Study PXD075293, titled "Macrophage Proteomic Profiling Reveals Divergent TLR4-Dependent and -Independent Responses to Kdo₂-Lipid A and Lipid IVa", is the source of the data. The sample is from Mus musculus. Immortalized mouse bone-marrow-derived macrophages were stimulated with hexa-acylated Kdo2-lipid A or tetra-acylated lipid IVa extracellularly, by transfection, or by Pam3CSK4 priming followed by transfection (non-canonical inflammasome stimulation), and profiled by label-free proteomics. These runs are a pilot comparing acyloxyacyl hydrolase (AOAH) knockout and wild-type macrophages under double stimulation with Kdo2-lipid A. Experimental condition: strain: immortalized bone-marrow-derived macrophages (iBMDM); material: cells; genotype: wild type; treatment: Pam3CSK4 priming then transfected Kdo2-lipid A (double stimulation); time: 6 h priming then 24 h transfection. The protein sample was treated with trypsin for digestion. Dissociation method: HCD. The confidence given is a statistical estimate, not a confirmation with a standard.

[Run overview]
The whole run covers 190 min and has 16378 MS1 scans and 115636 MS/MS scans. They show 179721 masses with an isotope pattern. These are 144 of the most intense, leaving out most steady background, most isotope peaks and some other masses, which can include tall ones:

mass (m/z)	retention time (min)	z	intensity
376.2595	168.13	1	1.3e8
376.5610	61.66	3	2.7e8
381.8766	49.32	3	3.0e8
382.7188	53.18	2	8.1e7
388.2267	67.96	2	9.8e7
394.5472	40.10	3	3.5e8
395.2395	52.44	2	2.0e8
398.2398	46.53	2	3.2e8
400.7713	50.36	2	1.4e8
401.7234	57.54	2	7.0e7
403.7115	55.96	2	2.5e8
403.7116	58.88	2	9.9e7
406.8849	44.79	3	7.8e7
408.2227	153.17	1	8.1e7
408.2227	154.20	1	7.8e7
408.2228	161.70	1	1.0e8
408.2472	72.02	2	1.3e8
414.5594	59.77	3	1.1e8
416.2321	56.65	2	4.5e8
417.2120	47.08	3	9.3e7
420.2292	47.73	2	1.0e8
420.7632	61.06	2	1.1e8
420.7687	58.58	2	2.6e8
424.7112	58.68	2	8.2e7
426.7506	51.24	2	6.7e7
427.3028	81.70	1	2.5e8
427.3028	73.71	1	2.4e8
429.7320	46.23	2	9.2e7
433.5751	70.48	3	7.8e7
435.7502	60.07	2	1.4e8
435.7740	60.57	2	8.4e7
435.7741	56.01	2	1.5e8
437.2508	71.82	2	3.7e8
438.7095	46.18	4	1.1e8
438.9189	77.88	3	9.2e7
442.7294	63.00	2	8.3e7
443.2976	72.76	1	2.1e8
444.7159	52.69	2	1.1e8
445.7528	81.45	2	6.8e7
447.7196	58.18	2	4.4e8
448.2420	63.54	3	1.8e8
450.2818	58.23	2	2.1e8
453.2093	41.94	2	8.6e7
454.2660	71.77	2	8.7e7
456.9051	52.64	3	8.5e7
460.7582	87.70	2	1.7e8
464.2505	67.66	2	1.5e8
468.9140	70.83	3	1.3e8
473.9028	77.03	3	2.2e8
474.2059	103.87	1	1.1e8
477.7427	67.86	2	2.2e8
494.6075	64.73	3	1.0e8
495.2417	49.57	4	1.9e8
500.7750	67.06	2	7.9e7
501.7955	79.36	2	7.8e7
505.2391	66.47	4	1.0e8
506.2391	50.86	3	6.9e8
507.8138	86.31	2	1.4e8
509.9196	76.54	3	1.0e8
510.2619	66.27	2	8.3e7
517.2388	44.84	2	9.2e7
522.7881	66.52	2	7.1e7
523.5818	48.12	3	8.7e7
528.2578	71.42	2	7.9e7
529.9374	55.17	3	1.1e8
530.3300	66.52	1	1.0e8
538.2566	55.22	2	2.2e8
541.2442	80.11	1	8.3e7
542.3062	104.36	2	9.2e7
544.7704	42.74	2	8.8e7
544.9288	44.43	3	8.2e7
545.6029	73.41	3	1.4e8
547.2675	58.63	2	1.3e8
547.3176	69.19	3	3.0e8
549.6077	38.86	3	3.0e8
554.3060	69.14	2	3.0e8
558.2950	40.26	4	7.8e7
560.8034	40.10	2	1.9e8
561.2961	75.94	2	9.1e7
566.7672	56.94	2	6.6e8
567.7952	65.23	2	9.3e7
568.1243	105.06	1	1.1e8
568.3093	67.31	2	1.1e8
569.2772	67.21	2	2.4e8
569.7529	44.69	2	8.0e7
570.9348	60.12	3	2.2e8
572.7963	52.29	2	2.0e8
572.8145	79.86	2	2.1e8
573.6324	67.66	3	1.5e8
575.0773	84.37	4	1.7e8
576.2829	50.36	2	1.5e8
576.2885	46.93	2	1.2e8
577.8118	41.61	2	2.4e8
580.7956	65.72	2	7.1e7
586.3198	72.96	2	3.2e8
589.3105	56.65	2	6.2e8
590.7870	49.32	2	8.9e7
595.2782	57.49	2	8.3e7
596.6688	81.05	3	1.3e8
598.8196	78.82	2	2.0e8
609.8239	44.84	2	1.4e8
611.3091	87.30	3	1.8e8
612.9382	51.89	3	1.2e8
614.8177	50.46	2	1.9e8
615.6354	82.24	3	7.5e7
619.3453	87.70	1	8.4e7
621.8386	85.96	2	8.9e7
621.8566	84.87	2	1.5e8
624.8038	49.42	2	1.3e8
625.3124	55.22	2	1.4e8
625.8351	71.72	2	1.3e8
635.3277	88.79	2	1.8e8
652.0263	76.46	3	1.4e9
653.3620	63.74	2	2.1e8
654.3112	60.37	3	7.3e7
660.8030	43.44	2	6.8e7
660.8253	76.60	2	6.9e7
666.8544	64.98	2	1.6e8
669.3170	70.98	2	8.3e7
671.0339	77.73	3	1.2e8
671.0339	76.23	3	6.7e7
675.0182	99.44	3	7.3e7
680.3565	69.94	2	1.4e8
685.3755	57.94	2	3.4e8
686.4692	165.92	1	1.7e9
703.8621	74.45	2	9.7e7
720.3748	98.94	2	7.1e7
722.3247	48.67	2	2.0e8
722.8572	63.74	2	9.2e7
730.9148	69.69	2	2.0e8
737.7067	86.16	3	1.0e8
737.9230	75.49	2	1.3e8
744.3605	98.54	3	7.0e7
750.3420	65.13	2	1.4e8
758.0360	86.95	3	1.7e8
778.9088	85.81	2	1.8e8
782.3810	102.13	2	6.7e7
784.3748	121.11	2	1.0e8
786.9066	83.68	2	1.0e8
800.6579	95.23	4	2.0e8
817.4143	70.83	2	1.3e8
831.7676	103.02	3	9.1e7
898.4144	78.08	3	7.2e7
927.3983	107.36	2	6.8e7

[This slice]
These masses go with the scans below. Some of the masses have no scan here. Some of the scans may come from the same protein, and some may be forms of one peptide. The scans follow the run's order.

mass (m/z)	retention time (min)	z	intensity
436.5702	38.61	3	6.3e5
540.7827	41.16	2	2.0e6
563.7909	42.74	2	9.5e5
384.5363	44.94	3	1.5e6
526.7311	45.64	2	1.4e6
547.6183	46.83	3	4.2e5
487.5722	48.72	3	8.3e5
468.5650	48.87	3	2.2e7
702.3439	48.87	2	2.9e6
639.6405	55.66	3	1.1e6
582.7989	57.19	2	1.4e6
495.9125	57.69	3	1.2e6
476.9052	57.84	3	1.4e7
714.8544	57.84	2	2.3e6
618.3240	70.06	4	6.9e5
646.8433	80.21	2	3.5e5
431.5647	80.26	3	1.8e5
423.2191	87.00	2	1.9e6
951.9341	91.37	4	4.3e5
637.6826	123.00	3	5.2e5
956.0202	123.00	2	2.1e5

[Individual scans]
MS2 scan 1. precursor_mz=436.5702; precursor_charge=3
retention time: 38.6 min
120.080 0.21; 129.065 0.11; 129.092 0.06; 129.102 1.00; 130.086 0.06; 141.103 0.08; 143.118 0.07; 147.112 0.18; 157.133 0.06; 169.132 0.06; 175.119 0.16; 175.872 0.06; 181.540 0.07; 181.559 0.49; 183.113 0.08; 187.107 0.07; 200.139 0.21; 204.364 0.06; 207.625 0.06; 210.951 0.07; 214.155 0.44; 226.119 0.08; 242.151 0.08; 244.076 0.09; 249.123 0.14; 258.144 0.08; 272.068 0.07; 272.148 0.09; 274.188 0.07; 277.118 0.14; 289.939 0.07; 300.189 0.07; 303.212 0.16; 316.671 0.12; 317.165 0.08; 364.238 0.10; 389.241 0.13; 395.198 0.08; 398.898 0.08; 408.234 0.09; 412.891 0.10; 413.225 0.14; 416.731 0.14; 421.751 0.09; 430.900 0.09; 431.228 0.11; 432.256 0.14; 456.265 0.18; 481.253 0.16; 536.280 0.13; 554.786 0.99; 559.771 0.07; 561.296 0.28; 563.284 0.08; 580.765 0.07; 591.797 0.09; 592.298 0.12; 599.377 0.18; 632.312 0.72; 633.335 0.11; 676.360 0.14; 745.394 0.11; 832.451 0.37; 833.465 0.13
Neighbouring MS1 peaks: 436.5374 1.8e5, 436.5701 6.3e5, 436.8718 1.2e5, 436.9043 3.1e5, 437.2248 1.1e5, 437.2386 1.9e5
Annotated peaks:
175.119,y1
303.212,y2
432.256,y3
561.296,y4
316.671,y5++
832.451,y7
416.731,y7++
481.253,y8++
554.786,y9++
412.891,y10+++
200.139,b2
563.284,b5
676.360,b6
207.625,y3-H2O++
272.148,y4-H2O++
183.113,b2-NH3
430.900,precursor-NH3+++
120.080,imm(F)
413.225,y10+++ isotope
Candidate sequences:
1. AKFESLAEEKR [99%]
From: Hematopoietic lineage cell-specific protein (Hcls1, P49710)

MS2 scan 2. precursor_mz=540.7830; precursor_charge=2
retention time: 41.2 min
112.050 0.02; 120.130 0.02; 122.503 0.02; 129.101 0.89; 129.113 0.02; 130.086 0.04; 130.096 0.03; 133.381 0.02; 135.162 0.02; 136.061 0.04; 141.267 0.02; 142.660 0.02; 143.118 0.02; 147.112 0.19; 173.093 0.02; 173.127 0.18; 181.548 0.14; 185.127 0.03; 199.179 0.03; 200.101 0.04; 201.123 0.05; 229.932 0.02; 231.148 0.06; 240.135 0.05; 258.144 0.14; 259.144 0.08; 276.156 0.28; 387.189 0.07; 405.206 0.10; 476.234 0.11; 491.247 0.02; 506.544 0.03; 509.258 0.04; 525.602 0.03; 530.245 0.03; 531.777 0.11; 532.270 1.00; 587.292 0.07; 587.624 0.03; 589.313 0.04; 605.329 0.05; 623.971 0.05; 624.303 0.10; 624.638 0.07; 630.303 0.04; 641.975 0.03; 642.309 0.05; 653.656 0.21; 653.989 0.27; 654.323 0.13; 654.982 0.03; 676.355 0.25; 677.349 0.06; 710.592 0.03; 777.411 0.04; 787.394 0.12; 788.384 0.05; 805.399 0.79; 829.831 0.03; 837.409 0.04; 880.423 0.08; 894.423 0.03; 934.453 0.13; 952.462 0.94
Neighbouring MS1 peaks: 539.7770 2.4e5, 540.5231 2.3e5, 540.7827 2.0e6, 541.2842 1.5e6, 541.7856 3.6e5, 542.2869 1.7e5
Annotated peaks:
147.112,y1
276.156,y2
476.234,y4
589.313,y5
952.462,y8
405.206,b3
605.329,b5
676.355,b6
805.399,b7
934.453,b8
129.101,y1-H2O
130.086,y1-NH3
258.144,y2-H2O
387.189,y3-H2O
259.144,b2-NH3
787.394,b7-H2O
788.384,b7-NH3
777.411,a7
531.777,precursor-H2O++
532.270,precursor-NH3++
173.127,SL-CO internal
185.127,LA internal
201.123,SL internal
Candidate sequences:
1. KFESLAEEK [99%]
From: Hematopoietic lineage cell-specific protein (Hcls1, P49710)

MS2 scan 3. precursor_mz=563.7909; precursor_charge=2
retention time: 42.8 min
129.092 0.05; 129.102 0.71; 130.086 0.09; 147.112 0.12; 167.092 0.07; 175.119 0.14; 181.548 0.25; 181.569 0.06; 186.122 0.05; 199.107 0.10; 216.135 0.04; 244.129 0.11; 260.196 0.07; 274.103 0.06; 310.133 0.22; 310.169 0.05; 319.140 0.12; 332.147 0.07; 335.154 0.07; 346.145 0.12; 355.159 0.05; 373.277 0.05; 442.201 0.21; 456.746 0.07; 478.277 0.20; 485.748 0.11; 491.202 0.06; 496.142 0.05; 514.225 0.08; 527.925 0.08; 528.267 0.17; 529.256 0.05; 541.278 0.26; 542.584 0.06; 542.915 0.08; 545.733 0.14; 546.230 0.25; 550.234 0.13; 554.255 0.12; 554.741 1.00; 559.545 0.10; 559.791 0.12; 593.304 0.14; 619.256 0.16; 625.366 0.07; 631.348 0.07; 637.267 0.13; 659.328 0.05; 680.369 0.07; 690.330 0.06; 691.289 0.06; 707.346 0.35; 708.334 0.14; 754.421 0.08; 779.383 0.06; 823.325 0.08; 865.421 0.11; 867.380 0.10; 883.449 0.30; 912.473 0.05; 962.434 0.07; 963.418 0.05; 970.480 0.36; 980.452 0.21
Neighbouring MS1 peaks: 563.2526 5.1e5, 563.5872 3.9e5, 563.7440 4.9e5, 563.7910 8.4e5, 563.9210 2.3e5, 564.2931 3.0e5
Annotated peaks:
147.112,y1
260.196,y2
373.277,y3
625.366,y5
883.449,y7
970.480,y8
485.748,y8++
244.129,b2
867.380,b7
980.452,b8
130.086,y1-NH3
355.159,b3-H2O
129.102,a1
216.135,a2
Candidate sequences:
1. [Carbamidomethyl]-VSEEHDILK [75%]
From: Hematopoietic lineage cell-specific protein (Hcls1, P49710), if the peptide is right

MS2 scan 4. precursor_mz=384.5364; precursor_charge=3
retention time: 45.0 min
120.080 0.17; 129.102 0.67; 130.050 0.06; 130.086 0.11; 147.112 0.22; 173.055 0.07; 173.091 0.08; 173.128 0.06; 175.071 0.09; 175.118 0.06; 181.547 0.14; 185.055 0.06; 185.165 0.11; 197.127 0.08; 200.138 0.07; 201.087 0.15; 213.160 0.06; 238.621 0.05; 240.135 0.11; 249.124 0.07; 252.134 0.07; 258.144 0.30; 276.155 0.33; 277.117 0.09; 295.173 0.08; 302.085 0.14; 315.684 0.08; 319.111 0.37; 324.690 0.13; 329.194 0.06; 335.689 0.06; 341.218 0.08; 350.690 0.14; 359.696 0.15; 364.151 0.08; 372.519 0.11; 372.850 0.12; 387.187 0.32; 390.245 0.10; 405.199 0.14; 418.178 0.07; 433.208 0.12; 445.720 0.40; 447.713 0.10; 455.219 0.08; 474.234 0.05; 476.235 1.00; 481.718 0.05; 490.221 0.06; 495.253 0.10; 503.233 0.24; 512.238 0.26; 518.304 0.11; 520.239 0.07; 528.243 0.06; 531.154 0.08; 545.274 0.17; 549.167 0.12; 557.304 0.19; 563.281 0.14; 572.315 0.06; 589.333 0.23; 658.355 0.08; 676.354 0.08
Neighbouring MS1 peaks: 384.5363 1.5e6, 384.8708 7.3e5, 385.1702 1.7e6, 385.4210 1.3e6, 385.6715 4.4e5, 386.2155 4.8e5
Relative to scan 2, the neutral mass is about 71.04 Da heavier. Recurring here: scan 2's y1, y2 and y4.
Annotated peaks:
147.112,y1
276.155,y2
405.199,y3
476.235,y4
238.621,y4++
200.138,b2
563.281,b5
129.102,y1-H2O
130.086,y1-NH3
258.144,y2-H2O
387.187,y3-H2O
329.194,b3-H2O
545.274,b5-H2O
658.355,b6-H2O
364.151,FES internal
120.080,imm(F)
Candidate sequences:
1. AKFESLAEEK [99%]
From: Hematopoietic lineage cell-specific protein (Hcls1, P49710)

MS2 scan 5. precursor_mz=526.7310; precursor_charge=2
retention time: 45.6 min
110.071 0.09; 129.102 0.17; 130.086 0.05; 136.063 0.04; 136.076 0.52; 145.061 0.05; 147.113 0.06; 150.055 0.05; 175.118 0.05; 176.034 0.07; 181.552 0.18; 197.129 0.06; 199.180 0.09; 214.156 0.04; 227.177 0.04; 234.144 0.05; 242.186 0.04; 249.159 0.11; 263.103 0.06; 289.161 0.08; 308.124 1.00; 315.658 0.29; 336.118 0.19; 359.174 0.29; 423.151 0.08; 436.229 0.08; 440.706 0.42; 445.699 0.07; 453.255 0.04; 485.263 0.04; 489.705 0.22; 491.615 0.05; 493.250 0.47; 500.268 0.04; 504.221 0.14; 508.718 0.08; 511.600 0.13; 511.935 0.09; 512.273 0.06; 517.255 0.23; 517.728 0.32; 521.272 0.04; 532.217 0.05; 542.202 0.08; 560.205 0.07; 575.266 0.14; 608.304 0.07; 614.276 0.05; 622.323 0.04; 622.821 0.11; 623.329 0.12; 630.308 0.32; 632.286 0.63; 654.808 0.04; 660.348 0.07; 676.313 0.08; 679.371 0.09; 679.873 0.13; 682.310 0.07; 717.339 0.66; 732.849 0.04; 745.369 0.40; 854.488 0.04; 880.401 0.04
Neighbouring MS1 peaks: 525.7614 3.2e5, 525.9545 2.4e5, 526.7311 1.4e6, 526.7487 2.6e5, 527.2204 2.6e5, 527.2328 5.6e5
Annotated peaks:
175.118,y1
289.161,y3
436.229,y4
493.250,y5
630.308,y6
315.658,y6++
717.339,y7
359.174,y7++
880.401,y8
440.706,y8++
336.118,b2
423.151,b3
560.205,b4
542.202,b4-H2O
145.061,a1
308.124,a2
532.217,a4
517.728,precursor-H2O++
110.071,imm(H)
136.076,imm(Y)
Candidate sequences:
1. [Carbamidomethyl]-DYSHGFGGR [45%]
2. D[Carbamidomethyl]YSHGFGGR [40%]
Too few site-determining ions to place the modification firmly.
From: Hematopoietic lineage cell-specific protein (Hcls1, P49710)

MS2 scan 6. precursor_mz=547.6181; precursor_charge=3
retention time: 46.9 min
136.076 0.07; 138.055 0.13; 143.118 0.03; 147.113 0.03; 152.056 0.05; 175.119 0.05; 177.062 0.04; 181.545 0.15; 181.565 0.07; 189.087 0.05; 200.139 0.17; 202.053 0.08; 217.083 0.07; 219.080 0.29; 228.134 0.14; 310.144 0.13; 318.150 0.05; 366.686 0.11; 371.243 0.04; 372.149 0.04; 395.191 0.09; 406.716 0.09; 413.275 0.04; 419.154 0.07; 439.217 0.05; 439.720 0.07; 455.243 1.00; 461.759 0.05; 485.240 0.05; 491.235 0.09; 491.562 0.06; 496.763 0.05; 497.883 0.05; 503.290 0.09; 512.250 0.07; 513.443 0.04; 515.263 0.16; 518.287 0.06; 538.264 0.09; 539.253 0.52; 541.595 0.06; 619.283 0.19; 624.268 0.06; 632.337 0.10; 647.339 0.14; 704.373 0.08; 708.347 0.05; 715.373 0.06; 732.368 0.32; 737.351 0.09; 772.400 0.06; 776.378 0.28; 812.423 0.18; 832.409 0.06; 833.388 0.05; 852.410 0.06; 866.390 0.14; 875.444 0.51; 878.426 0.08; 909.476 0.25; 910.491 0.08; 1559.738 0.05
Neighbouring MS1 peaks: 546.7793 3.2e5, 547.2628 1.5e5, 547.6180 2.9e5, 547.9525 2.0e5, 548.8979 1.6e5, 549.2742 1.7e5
Annotated peaks:
175.119,y1
371.243,y3
715.373,y6
812.423,y7
406.716,y7++
909.476,y8
455.243,y8++
772.400,y14++
515.263,y14+++
395.191,b4
619.283,b6
310.144,b6++
732.368,b7
366.686,b7++
704.373,a7
Candidate sequences:
1. PPAESHLPPESQPVR [99%]
From: Hematopoietic lineage cell-specific protein (Hcls1, P49710)

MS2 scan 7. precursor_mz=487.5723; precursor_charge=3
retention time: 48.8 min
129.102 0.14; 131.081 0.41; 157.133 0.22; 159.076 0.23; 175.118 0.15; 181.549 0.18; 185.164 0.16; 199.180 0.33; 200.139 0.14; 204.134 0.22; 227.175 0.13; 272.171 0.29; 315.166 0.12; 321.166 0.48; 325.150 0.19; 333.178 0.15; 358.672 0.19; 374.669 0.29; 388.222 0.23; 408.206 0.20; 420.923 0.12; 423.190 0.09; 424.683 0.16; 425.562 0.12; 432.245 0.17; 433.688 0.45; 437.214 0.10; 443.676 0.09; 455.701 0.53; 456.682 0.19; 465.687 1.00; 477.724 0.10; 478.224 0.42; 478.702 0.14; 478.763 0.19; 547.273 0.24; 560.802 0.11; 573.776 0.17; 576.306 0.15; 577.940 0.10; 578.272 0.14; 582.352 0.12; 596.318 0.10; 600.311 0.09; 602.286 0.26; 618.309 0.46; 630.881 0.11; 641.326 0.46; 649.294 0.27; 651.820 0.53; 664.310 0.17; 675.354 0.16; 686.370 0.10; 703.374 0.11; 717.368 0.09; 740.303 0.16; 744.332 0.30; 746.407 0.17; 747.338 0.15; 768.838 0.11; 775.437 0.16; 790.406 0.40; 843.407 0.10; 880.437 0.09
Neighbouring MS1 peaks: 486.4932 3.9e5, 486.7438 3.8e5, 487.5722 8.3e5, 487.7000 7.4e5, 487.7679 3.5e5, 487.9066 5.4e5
Annotated peaks:
204.134,y1
333.178,y2
432.245,y3
547.273,y4
618.309,y5
880.437,y7
573.776,y9++
602.286,y10++
651.820,y11++
159.076,b2
315.166,b4
744.332,b7
843.407,b8
131.081,a2
Candidate sequences:
1. SAVGHEYVADVEK[Carbamidomethyl] [60%]
2. SAVGHEYVADVE[Carbamidomethyl]K [15%]
Too few site-determining ions to place the modification firmly.
From: Hematopoietic lineage cell-specific protein (Hcls1, P49710), if the peptide is right

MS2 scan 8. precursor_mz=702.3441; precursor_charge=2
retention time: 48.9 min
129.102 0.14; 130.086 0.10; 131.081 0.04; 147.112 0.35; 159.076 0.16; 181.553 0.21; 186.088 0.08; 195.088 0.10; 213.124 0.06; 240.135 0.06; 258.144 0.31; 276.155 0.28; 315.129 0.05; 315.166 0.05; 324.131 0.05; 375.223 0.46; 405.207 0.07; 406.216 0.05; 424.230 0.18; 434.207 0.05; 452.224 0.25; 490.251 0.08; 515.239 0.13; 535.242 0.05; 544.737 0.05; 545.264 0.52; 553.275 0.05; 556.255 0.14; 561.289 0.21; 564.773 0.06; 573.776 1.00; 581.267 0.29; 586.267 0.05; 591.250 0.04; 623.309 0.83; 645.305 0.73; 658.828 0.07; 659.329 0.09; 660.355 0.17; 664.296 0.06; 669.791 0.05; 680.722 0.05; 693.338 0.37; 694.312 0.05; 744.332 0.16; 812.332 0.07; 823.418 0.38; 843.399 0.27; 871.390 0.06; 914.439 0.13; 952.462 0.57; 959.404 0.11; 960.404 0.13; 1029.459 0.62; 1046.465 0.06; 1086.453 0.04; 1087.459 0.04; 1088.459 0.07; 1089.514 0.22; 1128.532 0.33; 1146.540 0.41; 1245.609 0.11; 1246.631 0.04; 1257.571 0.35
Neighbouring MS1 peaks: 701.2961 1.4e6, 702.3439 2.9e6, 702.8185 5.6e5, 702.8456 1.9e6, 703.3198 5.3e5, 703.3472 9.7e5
Annotated peaks:
147.112,y1
276.155,y2
375.223,y3
490.251,y4
561.289,y5
660.355,y6
823.418,y7
952.462,y8
1089.514,y9
545.264,y9++
1146.540,y10
573.776,y10++
1245.609,y11
623.309,y11++
658.828,y12++
159.076,b2
258.144,b3
315.166,b4
452.224,b5
581.267,b6
744.332,b7
843.399,b8
914.439,b9
1029.459,b10
515.239,b10++
1128.532,b11
564.773,b11++
1257.571,b12
129.102,y1-H2O
130.086,y1-NH3
240.135,b3-H2O
131.081,a2
424.230,a5
553.275,a6
693.338,precursor-H2O++
195.088,GH internal
324.131,GHE internal
659.329,y12++ isotope
Candidate sequences:
1. SAVGHEYVADVEK [99%]
From: Hematopoietic lineage cell-specific protein (Hcls1, P49710)

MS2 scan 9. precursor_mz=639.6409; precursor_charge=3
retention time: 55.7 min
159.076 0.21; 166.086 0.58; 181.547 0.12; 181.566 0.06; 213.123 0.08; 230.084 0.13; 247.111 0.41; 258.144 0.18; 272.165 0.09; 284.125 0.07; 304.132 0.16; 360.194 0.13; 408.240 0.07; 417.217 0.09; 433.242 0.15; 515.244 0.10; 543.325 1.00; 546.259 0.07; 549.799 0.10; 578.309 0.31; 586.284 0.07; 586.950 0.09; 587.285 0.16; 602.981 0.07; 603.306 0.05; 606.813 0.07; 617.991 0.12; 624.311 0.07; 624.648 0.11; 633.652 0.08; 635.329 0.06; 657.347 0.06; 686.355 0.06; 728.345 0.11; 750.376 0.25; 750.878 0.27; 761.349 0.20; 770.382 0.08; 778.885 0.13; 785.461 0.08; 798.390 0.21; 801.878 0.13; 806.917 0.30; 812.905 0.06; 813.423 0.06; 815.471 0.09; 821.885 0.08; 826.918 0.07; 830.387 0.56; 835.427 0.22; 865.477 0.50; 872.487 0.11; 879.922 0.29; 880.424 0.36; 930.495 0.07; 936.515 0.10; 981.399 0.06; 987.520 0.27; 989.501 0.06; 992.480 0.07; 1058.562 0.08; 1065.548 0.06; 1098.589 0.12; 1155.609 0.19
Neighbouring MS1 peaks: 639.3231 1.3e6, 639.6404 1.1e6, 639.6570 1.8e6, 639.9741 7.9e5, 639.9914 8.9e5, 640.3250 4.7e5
Annotated peaks:
865.477,y7
433.242,y7++
936.515,y8
1065.548,y9
728.345,y12++
801.878,y13++
830.387,y14++
879.922,y15++
586.950,y15+++
159.076,b2
258.144,b3
981.399,b9
798.390,y14-CH4SO++
587.285,y15+++ isotope
880.424,y15++ isotope
Candidate sequences:
1. SAVGFNEM[Oxidation]EAPTTAYK[Carbamidomethyl]K [30%]
2. SAVGFNEM[Oxidation]EAPTTAYKK[Carbamidomethyl] [5%]
Too few site-determining ions to place the modification firmly.
From: Hematopoietic lineage cell-specific protein (Hcls1, P49710), if the peptide is right

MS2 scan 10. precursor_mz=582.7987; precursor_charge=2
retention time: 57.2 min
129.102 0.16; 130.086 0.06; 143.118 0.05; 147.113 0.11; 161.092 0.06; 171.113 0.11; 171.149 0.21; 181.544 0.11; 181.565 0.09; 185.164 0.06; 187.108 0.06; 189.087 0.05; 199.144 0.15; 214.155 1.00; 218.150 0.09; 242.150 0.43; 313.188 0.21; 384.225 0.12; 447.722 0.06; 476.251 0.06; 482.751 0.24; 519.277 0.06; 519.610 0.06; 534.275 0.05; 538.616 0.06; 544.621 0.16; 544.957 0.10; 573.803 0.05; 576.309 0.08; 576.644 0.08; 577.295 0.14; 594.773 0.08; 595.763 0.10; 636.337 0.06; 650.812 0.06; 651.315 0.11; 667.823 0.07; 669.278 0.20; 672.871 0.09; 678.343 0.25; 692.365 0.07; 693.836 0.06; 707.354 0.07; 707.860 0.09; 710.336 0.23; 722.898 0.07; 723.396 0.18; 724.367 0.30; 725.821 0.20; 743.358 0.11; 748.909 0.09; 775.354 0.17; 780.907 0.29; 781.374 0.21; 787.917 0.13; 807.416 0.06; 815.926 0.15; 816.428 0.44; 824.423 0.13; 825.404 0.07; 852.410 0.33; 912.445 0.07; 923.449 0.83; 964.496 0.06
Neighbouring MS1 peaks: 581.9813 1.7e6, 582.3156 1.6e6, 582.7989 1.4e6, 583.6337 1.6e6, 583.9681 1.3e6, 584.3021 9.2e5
Annotated peaks:
147.113,y1
710.336,y6
781.374,y7
852.410,y8
923.449,y9
242.150,b2
313.188,b3
384.225,b4
129.102,y1-H2O
130.086,y1-NH3
214.155,a2
Candidate sequences:
1. [Carbamidomethyl]-ALAAAGYDVEK [60%]
From: Histone H1.2 (H1-2, P15864) (or a close relative), if the peptide is right

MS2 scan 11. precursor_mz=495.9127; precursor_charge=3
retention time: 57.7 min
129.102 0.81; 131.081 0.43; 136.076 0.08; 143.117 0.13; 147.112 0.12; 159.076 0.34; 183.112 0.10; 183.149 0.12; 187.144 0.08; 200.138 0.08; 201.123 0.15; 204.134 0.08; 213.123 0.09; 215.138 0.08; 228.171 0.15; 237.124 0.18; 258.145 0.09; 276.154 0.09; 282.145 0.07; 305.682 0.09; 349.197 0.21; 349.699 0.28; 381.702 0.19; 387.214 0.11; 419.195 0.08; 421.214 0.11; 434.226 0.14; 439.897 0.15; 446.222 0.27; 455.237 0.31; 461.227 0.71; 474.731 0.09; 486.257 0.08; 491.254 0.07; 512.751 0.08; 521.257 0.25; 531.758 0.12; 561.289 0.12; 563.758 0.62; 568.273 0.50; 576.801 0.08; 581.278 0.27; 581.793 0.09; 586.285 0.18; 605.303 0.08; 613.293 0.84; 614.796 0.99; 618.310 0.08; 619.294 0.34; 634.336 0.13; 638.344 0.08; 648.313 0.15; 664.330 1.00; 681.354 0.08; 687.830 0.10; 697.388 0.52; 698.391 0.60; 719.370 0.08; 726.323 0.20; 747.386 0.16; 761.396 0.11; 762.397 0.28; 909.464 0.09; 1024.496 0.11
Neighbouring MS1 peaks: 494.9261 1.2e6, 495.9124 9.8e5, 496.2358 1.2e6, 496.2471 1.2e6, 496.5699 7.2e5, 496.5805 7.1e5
Annotated peaks:
147.112,y1
276.154,y2
561.289,y4
618.310,y5
909.464,y7
455.237,y7++
1024.496,y8
512.751,y8++
586.285,y9++
614.796,y10++
664.330,y11++
159.076,b2
258.145,b3
129.102,y1-H2O
131.081,a2
419.195,VGFD internal
136.076,imm(Y)
Candidate sequences:
1. SAVGFDYKGE[Carbamidomethyl]VEK [40%]
2. SAVGFDYK[Carbamidomethyl]GEVEK [30%]
Too few site-determining ions to place the modification firmly.
From: Hematopoietic lineage cell-specific protein (Hcls1, P49710), if the peptide is right

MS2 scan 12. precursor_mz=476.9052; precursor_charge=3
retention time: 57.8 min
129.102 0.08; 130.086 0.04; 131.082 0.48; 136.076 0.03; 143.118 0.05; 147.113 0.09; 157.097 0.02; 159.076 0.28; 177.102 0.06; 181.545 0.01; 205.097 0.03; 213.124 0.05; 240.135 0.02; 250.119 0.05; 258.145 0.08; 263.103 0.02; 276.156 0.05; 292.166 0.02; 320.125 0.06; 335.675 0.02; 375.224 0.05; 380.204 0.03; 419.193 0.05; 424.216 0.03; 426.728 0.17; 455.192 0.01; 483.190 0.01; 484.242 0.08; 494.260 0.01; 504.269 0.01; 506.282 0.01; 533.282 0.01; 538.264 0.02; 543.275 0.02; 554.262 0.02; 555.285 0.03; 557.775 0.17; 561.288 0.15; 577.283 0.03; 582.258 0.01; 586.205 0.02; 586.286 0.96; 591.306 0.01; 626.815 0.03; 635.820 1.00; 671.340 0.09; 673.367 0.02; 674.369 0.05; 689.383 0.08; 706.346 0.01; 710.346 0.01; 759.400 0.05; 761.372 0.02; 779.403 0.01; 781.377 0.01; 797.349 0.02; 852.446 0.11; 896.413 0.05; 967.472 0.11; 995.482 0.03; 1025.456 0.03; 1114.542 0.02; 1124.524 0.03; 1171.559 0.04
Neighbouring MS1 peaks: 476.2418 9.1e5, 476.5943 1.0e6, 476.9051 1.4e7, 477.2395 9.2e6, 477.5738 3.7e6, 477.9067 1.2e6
Annotated peaks:
147.113,y1
276.156,y2
375.224,y3
504.269,y4
561.288,y5
689.383,y6
852.446,y7
426.728,y7++
967.472,y8
484.242,y8++
1114.542,y9
557.775,y9++
1171.559,y10
586.286,y10++
635.820,y11++
424.216,y11+++
671.340,y12++
159.076,b2
258.145,b3
577.283,b11++
129.102,y1-H2O
130.086,y1-NH3
543.275,y5-H2O
626.815,y11-H2O++
240.135,b3-H2O
131.082,a2
157.097,VG internal
177.102,GF-CO internal
205.097,GF internal
263.103,FD internal
292.166,YK internal
320.125,GFD internal
419.193,VGFD internal
483.190,GFDY internal
554.262,FDYK internal
136.076,imm(Y)
Candidate sequences:
1. SAVGFDYKGEVEK [99%]
From: Hematopoietic lineage cell-specific protein (Hcls1, P49710)

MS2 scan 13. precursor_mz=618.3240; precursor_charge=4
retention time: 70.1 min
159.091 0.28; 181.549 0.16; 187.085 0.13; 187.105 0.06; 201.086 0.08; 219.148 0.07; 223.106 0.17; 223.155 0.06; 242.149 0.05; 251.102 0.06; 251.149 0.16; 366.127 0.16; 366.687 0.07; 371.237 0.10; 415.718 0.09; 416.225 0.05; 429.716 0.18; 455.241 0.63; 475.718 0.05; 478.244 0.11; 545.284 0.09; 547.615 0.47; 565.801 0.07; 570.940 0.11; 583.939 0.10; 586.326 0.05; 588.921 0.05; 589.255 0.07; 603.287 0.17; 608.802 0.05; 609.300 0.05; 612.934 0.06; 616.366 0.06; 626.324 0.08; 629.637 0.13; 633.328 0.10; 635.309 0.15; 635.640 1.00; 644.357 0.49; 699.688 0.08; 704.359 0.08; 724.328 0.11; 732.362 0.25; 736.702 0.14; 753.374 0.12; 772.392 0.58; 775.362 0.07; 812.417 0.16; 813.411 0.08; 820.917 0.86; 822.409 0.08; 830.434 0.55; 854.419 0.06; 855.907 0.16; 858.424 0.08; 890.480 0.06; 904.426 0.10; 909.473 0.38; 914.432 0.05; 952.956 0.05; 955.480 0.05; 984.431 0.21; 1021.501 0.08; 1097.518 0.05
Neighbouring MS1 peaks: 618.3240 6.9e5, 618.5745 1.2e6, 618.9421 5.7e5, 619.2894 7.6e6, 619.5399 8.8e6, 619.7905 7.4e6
Against scan 6, this peptide measures about 829.43 Da heavier. The peaks in common include that scan's y3, y7, y8, y8++ and y14++.
Annotated peaks:
371.237,y3
586.326,y5
812.417,y7
909.473,y8
455.241,y8++
772.392,y14++
820.917,y15++
547.615,y15+++
545.284,b5
644.357,b6
830.434,b7
415.718,b7++
813.411,b7-NH3
616.366,a6
201.086,AE internal
223.155,HL-CO internal
251.149,HL internal
635.309,PAESHL internal
159.091,imm(W)
Candidate sequences:
1. KISSEVWPPAESHLPPESQPVR [90%]
From: Hematopoietic lineage cell-specific protein (Hcls1, P49710)

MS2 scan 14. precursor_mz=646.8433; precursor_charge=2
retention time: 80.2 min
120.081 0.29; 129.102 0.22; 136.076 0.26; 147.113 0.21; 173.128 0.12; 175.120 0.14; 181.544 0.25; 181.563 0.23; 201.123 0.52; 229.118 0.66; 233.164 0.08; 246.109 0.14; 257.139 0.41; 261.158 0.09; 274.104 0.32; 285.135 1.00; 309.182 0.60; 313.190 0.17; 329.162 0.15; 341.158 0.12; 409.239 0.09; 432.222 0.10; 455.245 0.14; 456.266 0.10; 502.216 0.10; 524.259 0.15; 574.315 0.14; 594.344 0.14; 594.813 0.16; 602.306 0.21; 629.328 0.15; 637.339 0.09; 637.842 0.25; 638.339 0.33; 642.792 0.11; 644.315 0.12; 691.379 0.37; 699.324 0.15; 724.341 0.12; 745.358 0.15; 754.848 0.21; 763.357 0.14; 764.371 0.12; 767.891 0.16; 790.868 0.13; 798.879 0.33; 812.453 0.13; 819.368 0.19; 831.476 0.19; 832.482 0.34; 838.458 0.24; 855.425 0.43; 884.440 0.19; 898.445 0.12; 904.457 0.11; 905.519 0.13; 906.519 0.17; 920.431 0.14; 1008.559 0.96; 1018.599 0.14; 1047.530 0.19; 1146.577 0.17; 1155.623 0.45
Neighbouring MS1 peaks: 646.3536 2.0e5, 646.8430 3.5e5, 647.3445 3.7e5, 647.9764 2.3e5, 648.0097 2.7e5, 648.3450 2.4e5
Annotated peaks:
147.113,y1
409.239,y3
691.379,y6
838.458,y7
1008.559,y9
1155.623,y10
285.135,b2
455.245,b4
602.306,b5
884.440,b8
524.259,b9++
1146.577,b10
129.102,y1-H2O
257.139,a2
574.315,a5
637.842,precursor-H2O++
638.339,precursor-NH3++
120.081,imm(F)
136.076,imm(Y)
Candidate sequences:
1. HFGLFPANYVK [99%]
From: Hematopoietic lineage cell-specific protein (Hcls1, P49710)

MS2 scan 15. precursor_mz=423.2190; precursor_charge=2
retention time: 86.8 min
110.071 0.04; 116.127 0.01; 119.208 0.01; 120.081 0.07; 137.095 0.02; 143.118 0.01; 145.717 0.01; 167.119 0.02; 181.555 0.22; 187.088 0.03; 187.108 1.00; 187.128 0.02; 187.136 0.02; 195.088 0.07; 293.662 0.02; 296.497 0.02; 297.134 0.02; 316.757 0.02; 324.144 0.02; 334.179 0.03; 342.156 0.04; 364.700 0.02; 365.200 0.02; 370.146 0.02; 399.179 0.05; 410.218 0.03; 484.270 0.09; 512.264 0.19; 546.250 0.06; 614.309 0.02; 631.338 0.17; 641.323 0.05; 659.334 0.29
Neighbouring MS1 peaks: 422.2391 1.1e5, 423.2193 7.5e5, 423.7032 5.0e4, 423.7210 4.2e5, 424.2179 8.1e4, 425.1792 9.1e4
Annotated peaks:
187.108,y2
334.179,y3
195.088,b2
342.156,b3
399.179,b4
512.264,b5
659.334,b6
324.144,b3-H2O
641.323,b6-H2O
484.270,a5
631.338,a6
110.071,imm(H)
120.081,imm(F)
Candidate sequences:
1. GHFGLFPA [98%]
From: Hematopoietic lineage cell-specific protein (Hcls1, P49710)

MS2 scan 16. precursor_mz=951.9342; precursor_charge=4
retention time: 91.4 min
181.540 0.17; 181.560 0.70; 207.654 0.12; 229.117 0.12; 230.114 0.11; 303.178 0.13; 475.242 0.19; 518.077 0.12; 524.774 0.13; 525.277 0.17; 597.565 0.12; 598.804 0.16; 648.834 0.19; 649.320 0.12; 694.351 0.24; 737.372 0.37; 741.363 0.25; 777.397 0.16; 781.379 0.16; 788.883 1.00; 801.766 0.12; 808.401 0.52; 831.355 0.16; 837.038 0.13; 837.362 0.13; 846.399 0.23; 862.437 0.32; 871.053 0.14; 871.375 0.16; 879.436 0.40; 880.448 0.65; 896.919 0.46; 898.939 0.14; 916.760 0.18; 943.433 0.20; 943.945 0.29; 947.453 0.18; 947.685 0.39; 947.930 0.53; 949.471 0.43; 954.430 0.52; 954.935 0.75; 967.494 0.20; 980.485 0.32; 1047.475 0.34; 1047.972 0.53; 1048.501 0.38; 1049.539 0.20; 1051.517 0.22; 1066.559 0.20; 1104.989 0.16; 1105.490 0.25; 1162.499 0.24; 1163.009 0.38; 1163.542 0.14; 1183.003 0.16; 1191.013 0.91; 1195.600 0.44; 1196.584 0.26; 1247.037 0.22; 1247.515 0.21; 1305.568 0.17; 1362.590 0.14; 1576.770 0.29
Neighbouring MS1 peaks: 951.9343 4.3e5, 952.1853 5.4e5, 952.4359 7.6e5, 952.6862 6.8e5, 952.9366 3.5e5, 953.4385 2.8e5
Annotated peaks:
303.178,y2
1576.770,y13
788.883,y13++
846.399,y14++
896.919,y15++
954.430,y16++
1047.475,y17++
1104.989,y18++
1162.499,y19++
1191.013,y20++
837.038,y21+++
1305.568,y22++
694.351,b7
781.379,b8
880.448,b9
967.494,b10
1066.559,b11
1195.600,b12
648.834,b13++
741.363,b15++
862.437,b9-H2O
949.471,b10-H2O
475.242,b10-H2O++
524.774,b11-H2O++
947.685,precursor-NH3++++
229.117,VE internal
230.114,TQ internal
525.277,b11-H2O++ isotope
947.930,precursor-NH3++++ isotope
954.935,y16++ isotope
1047.972,y17++ isotope
1105.490,y18++ isotope
1163.009,y19++ isotope
Candidate sequences:
1. SVVGHDVSVSVETQGDDWDTDPDFVNDISEKEQR [90%]
From: Hematopoietic lineage cell-specific protein (Hcls1, P49710)

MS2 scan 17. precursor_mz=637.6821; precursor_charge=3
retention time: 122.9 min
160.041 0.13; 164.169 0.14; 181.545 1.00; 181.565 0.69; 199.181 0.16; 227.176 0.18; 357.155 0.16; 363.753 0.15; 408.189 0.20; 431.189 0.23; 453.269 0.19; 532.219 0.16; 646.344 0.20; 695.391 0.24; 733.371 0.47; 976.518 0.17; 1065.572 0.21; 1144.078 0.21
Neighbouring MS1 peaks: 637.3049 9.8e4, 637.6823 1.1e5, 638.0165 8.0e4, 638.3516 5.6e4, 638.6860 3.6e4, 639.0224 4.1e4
Annotated peaks:
646.344,y5
733.371,y6
227.176,b2
453.269,b4
695.391,b6
1065.572,b9
199.181,a2
Candidate sequences:
1. LLEPELLQEISEIEQK [90%]
From: E3 ubiquitin-protein ligase DTX3L (Dtx3l, Q3UIR3)

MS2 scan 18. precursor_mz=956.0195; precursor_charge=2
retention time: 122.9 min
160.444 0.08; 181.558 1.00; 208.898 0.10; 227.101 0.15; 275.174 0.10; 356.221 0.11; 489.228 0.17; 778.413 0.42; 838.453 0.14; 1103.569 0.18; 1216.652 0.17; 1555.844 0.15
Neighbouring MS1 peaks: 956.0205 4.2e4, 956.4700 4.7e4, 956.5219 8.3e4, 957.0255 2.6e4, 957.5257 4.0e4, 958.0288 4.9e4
Annotated peaks:
275.174,y2
1103.569,y9
1216.652,y10
1555.844,y13
356.221,b3
Candidate sequences:
1. LLEPELLQEISEIEQK [90%]
From: E3 ubiquitin-protein ligase DTX3L (Dtx3l, Q3UIR3)

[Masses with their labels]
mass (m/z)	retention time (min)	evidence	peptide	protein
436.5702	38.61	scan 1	AKFESLAEEKR	Hcls1
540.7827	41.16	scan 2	KFESLAEEK	Hcls1
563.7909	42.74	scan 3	[Carbamidomethyl]-VSEEHDILK (uncertain)	Hcls1, if the peptide is right
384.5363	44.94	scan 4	AKFESLAEEK	Hcls1
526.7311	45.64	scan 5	[Carbamidomethyl]-DYSHGFGGR (site uncertain)	Hcls1
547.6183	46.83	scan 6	PPAESHLPPESQPVR	Hcls1
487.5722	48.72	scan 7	SAVGHEYVADVEK[Carbamidomethyl] (uncertain)	Hcls1, if the peptide is right
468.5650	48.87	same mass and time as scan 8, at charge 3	SAVGHEYVADVEK	Hcls1
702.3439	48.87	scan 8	SAVGHEYVADVEK	Hcls1
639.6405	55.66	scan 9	SAVGFNEM[Oxidation]EAPTTAYK[Carbamidomethyl]K (only a guess)	Hcls1, if the peptide is right
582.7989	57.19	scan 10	[Carbamidomethyl]-ALAAAGYDVEK (uncertain)	H1-2 (or a close relative), if the peptide is right
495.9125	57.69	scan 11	SAVGFDYKGE[Carbamidomethyl]VEK (only a guess)	Hcls1, if the peptide is right
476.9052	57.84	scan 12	SAVGFDYKGEVEK	Hcls1
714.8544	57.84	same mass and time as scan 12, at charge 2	SAVGFDYKGEVEK	Hcls1
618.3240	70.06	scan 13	KISSEVWPPAESHLPPESQPVR	Hcls1
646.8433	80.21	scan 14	HFGLFPANYVK	Hcls1
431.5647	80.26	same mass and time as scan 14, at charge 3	HFGLFPANYVK	Hcls1
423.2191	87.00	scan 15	GHFGLFPA	Hcls1
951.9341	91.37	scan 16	SVVGHDVSVSVETQGDDWDTDPDFVNDISEKEQR	Hcls1
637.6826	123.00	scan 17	LLEPELLQEISEIEQK	Dtx3l
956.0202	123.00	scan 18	LLEPELLQEISEIEQK	Dtx3l

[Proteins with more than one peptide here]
- Scans 1, 2, 4, 5, 6, 8, 12, 13, 14, 15 and 16: 11 peptides of Hematopoietic lineage cell-specific protein (Hcls1, P49710). These scans cover residues 4-37, 97-109, 134-146, 152-160, 240-250, 297-318 and 473-484 of its 486 residues. Scans 3, 7, 9 and 11 may belong here too.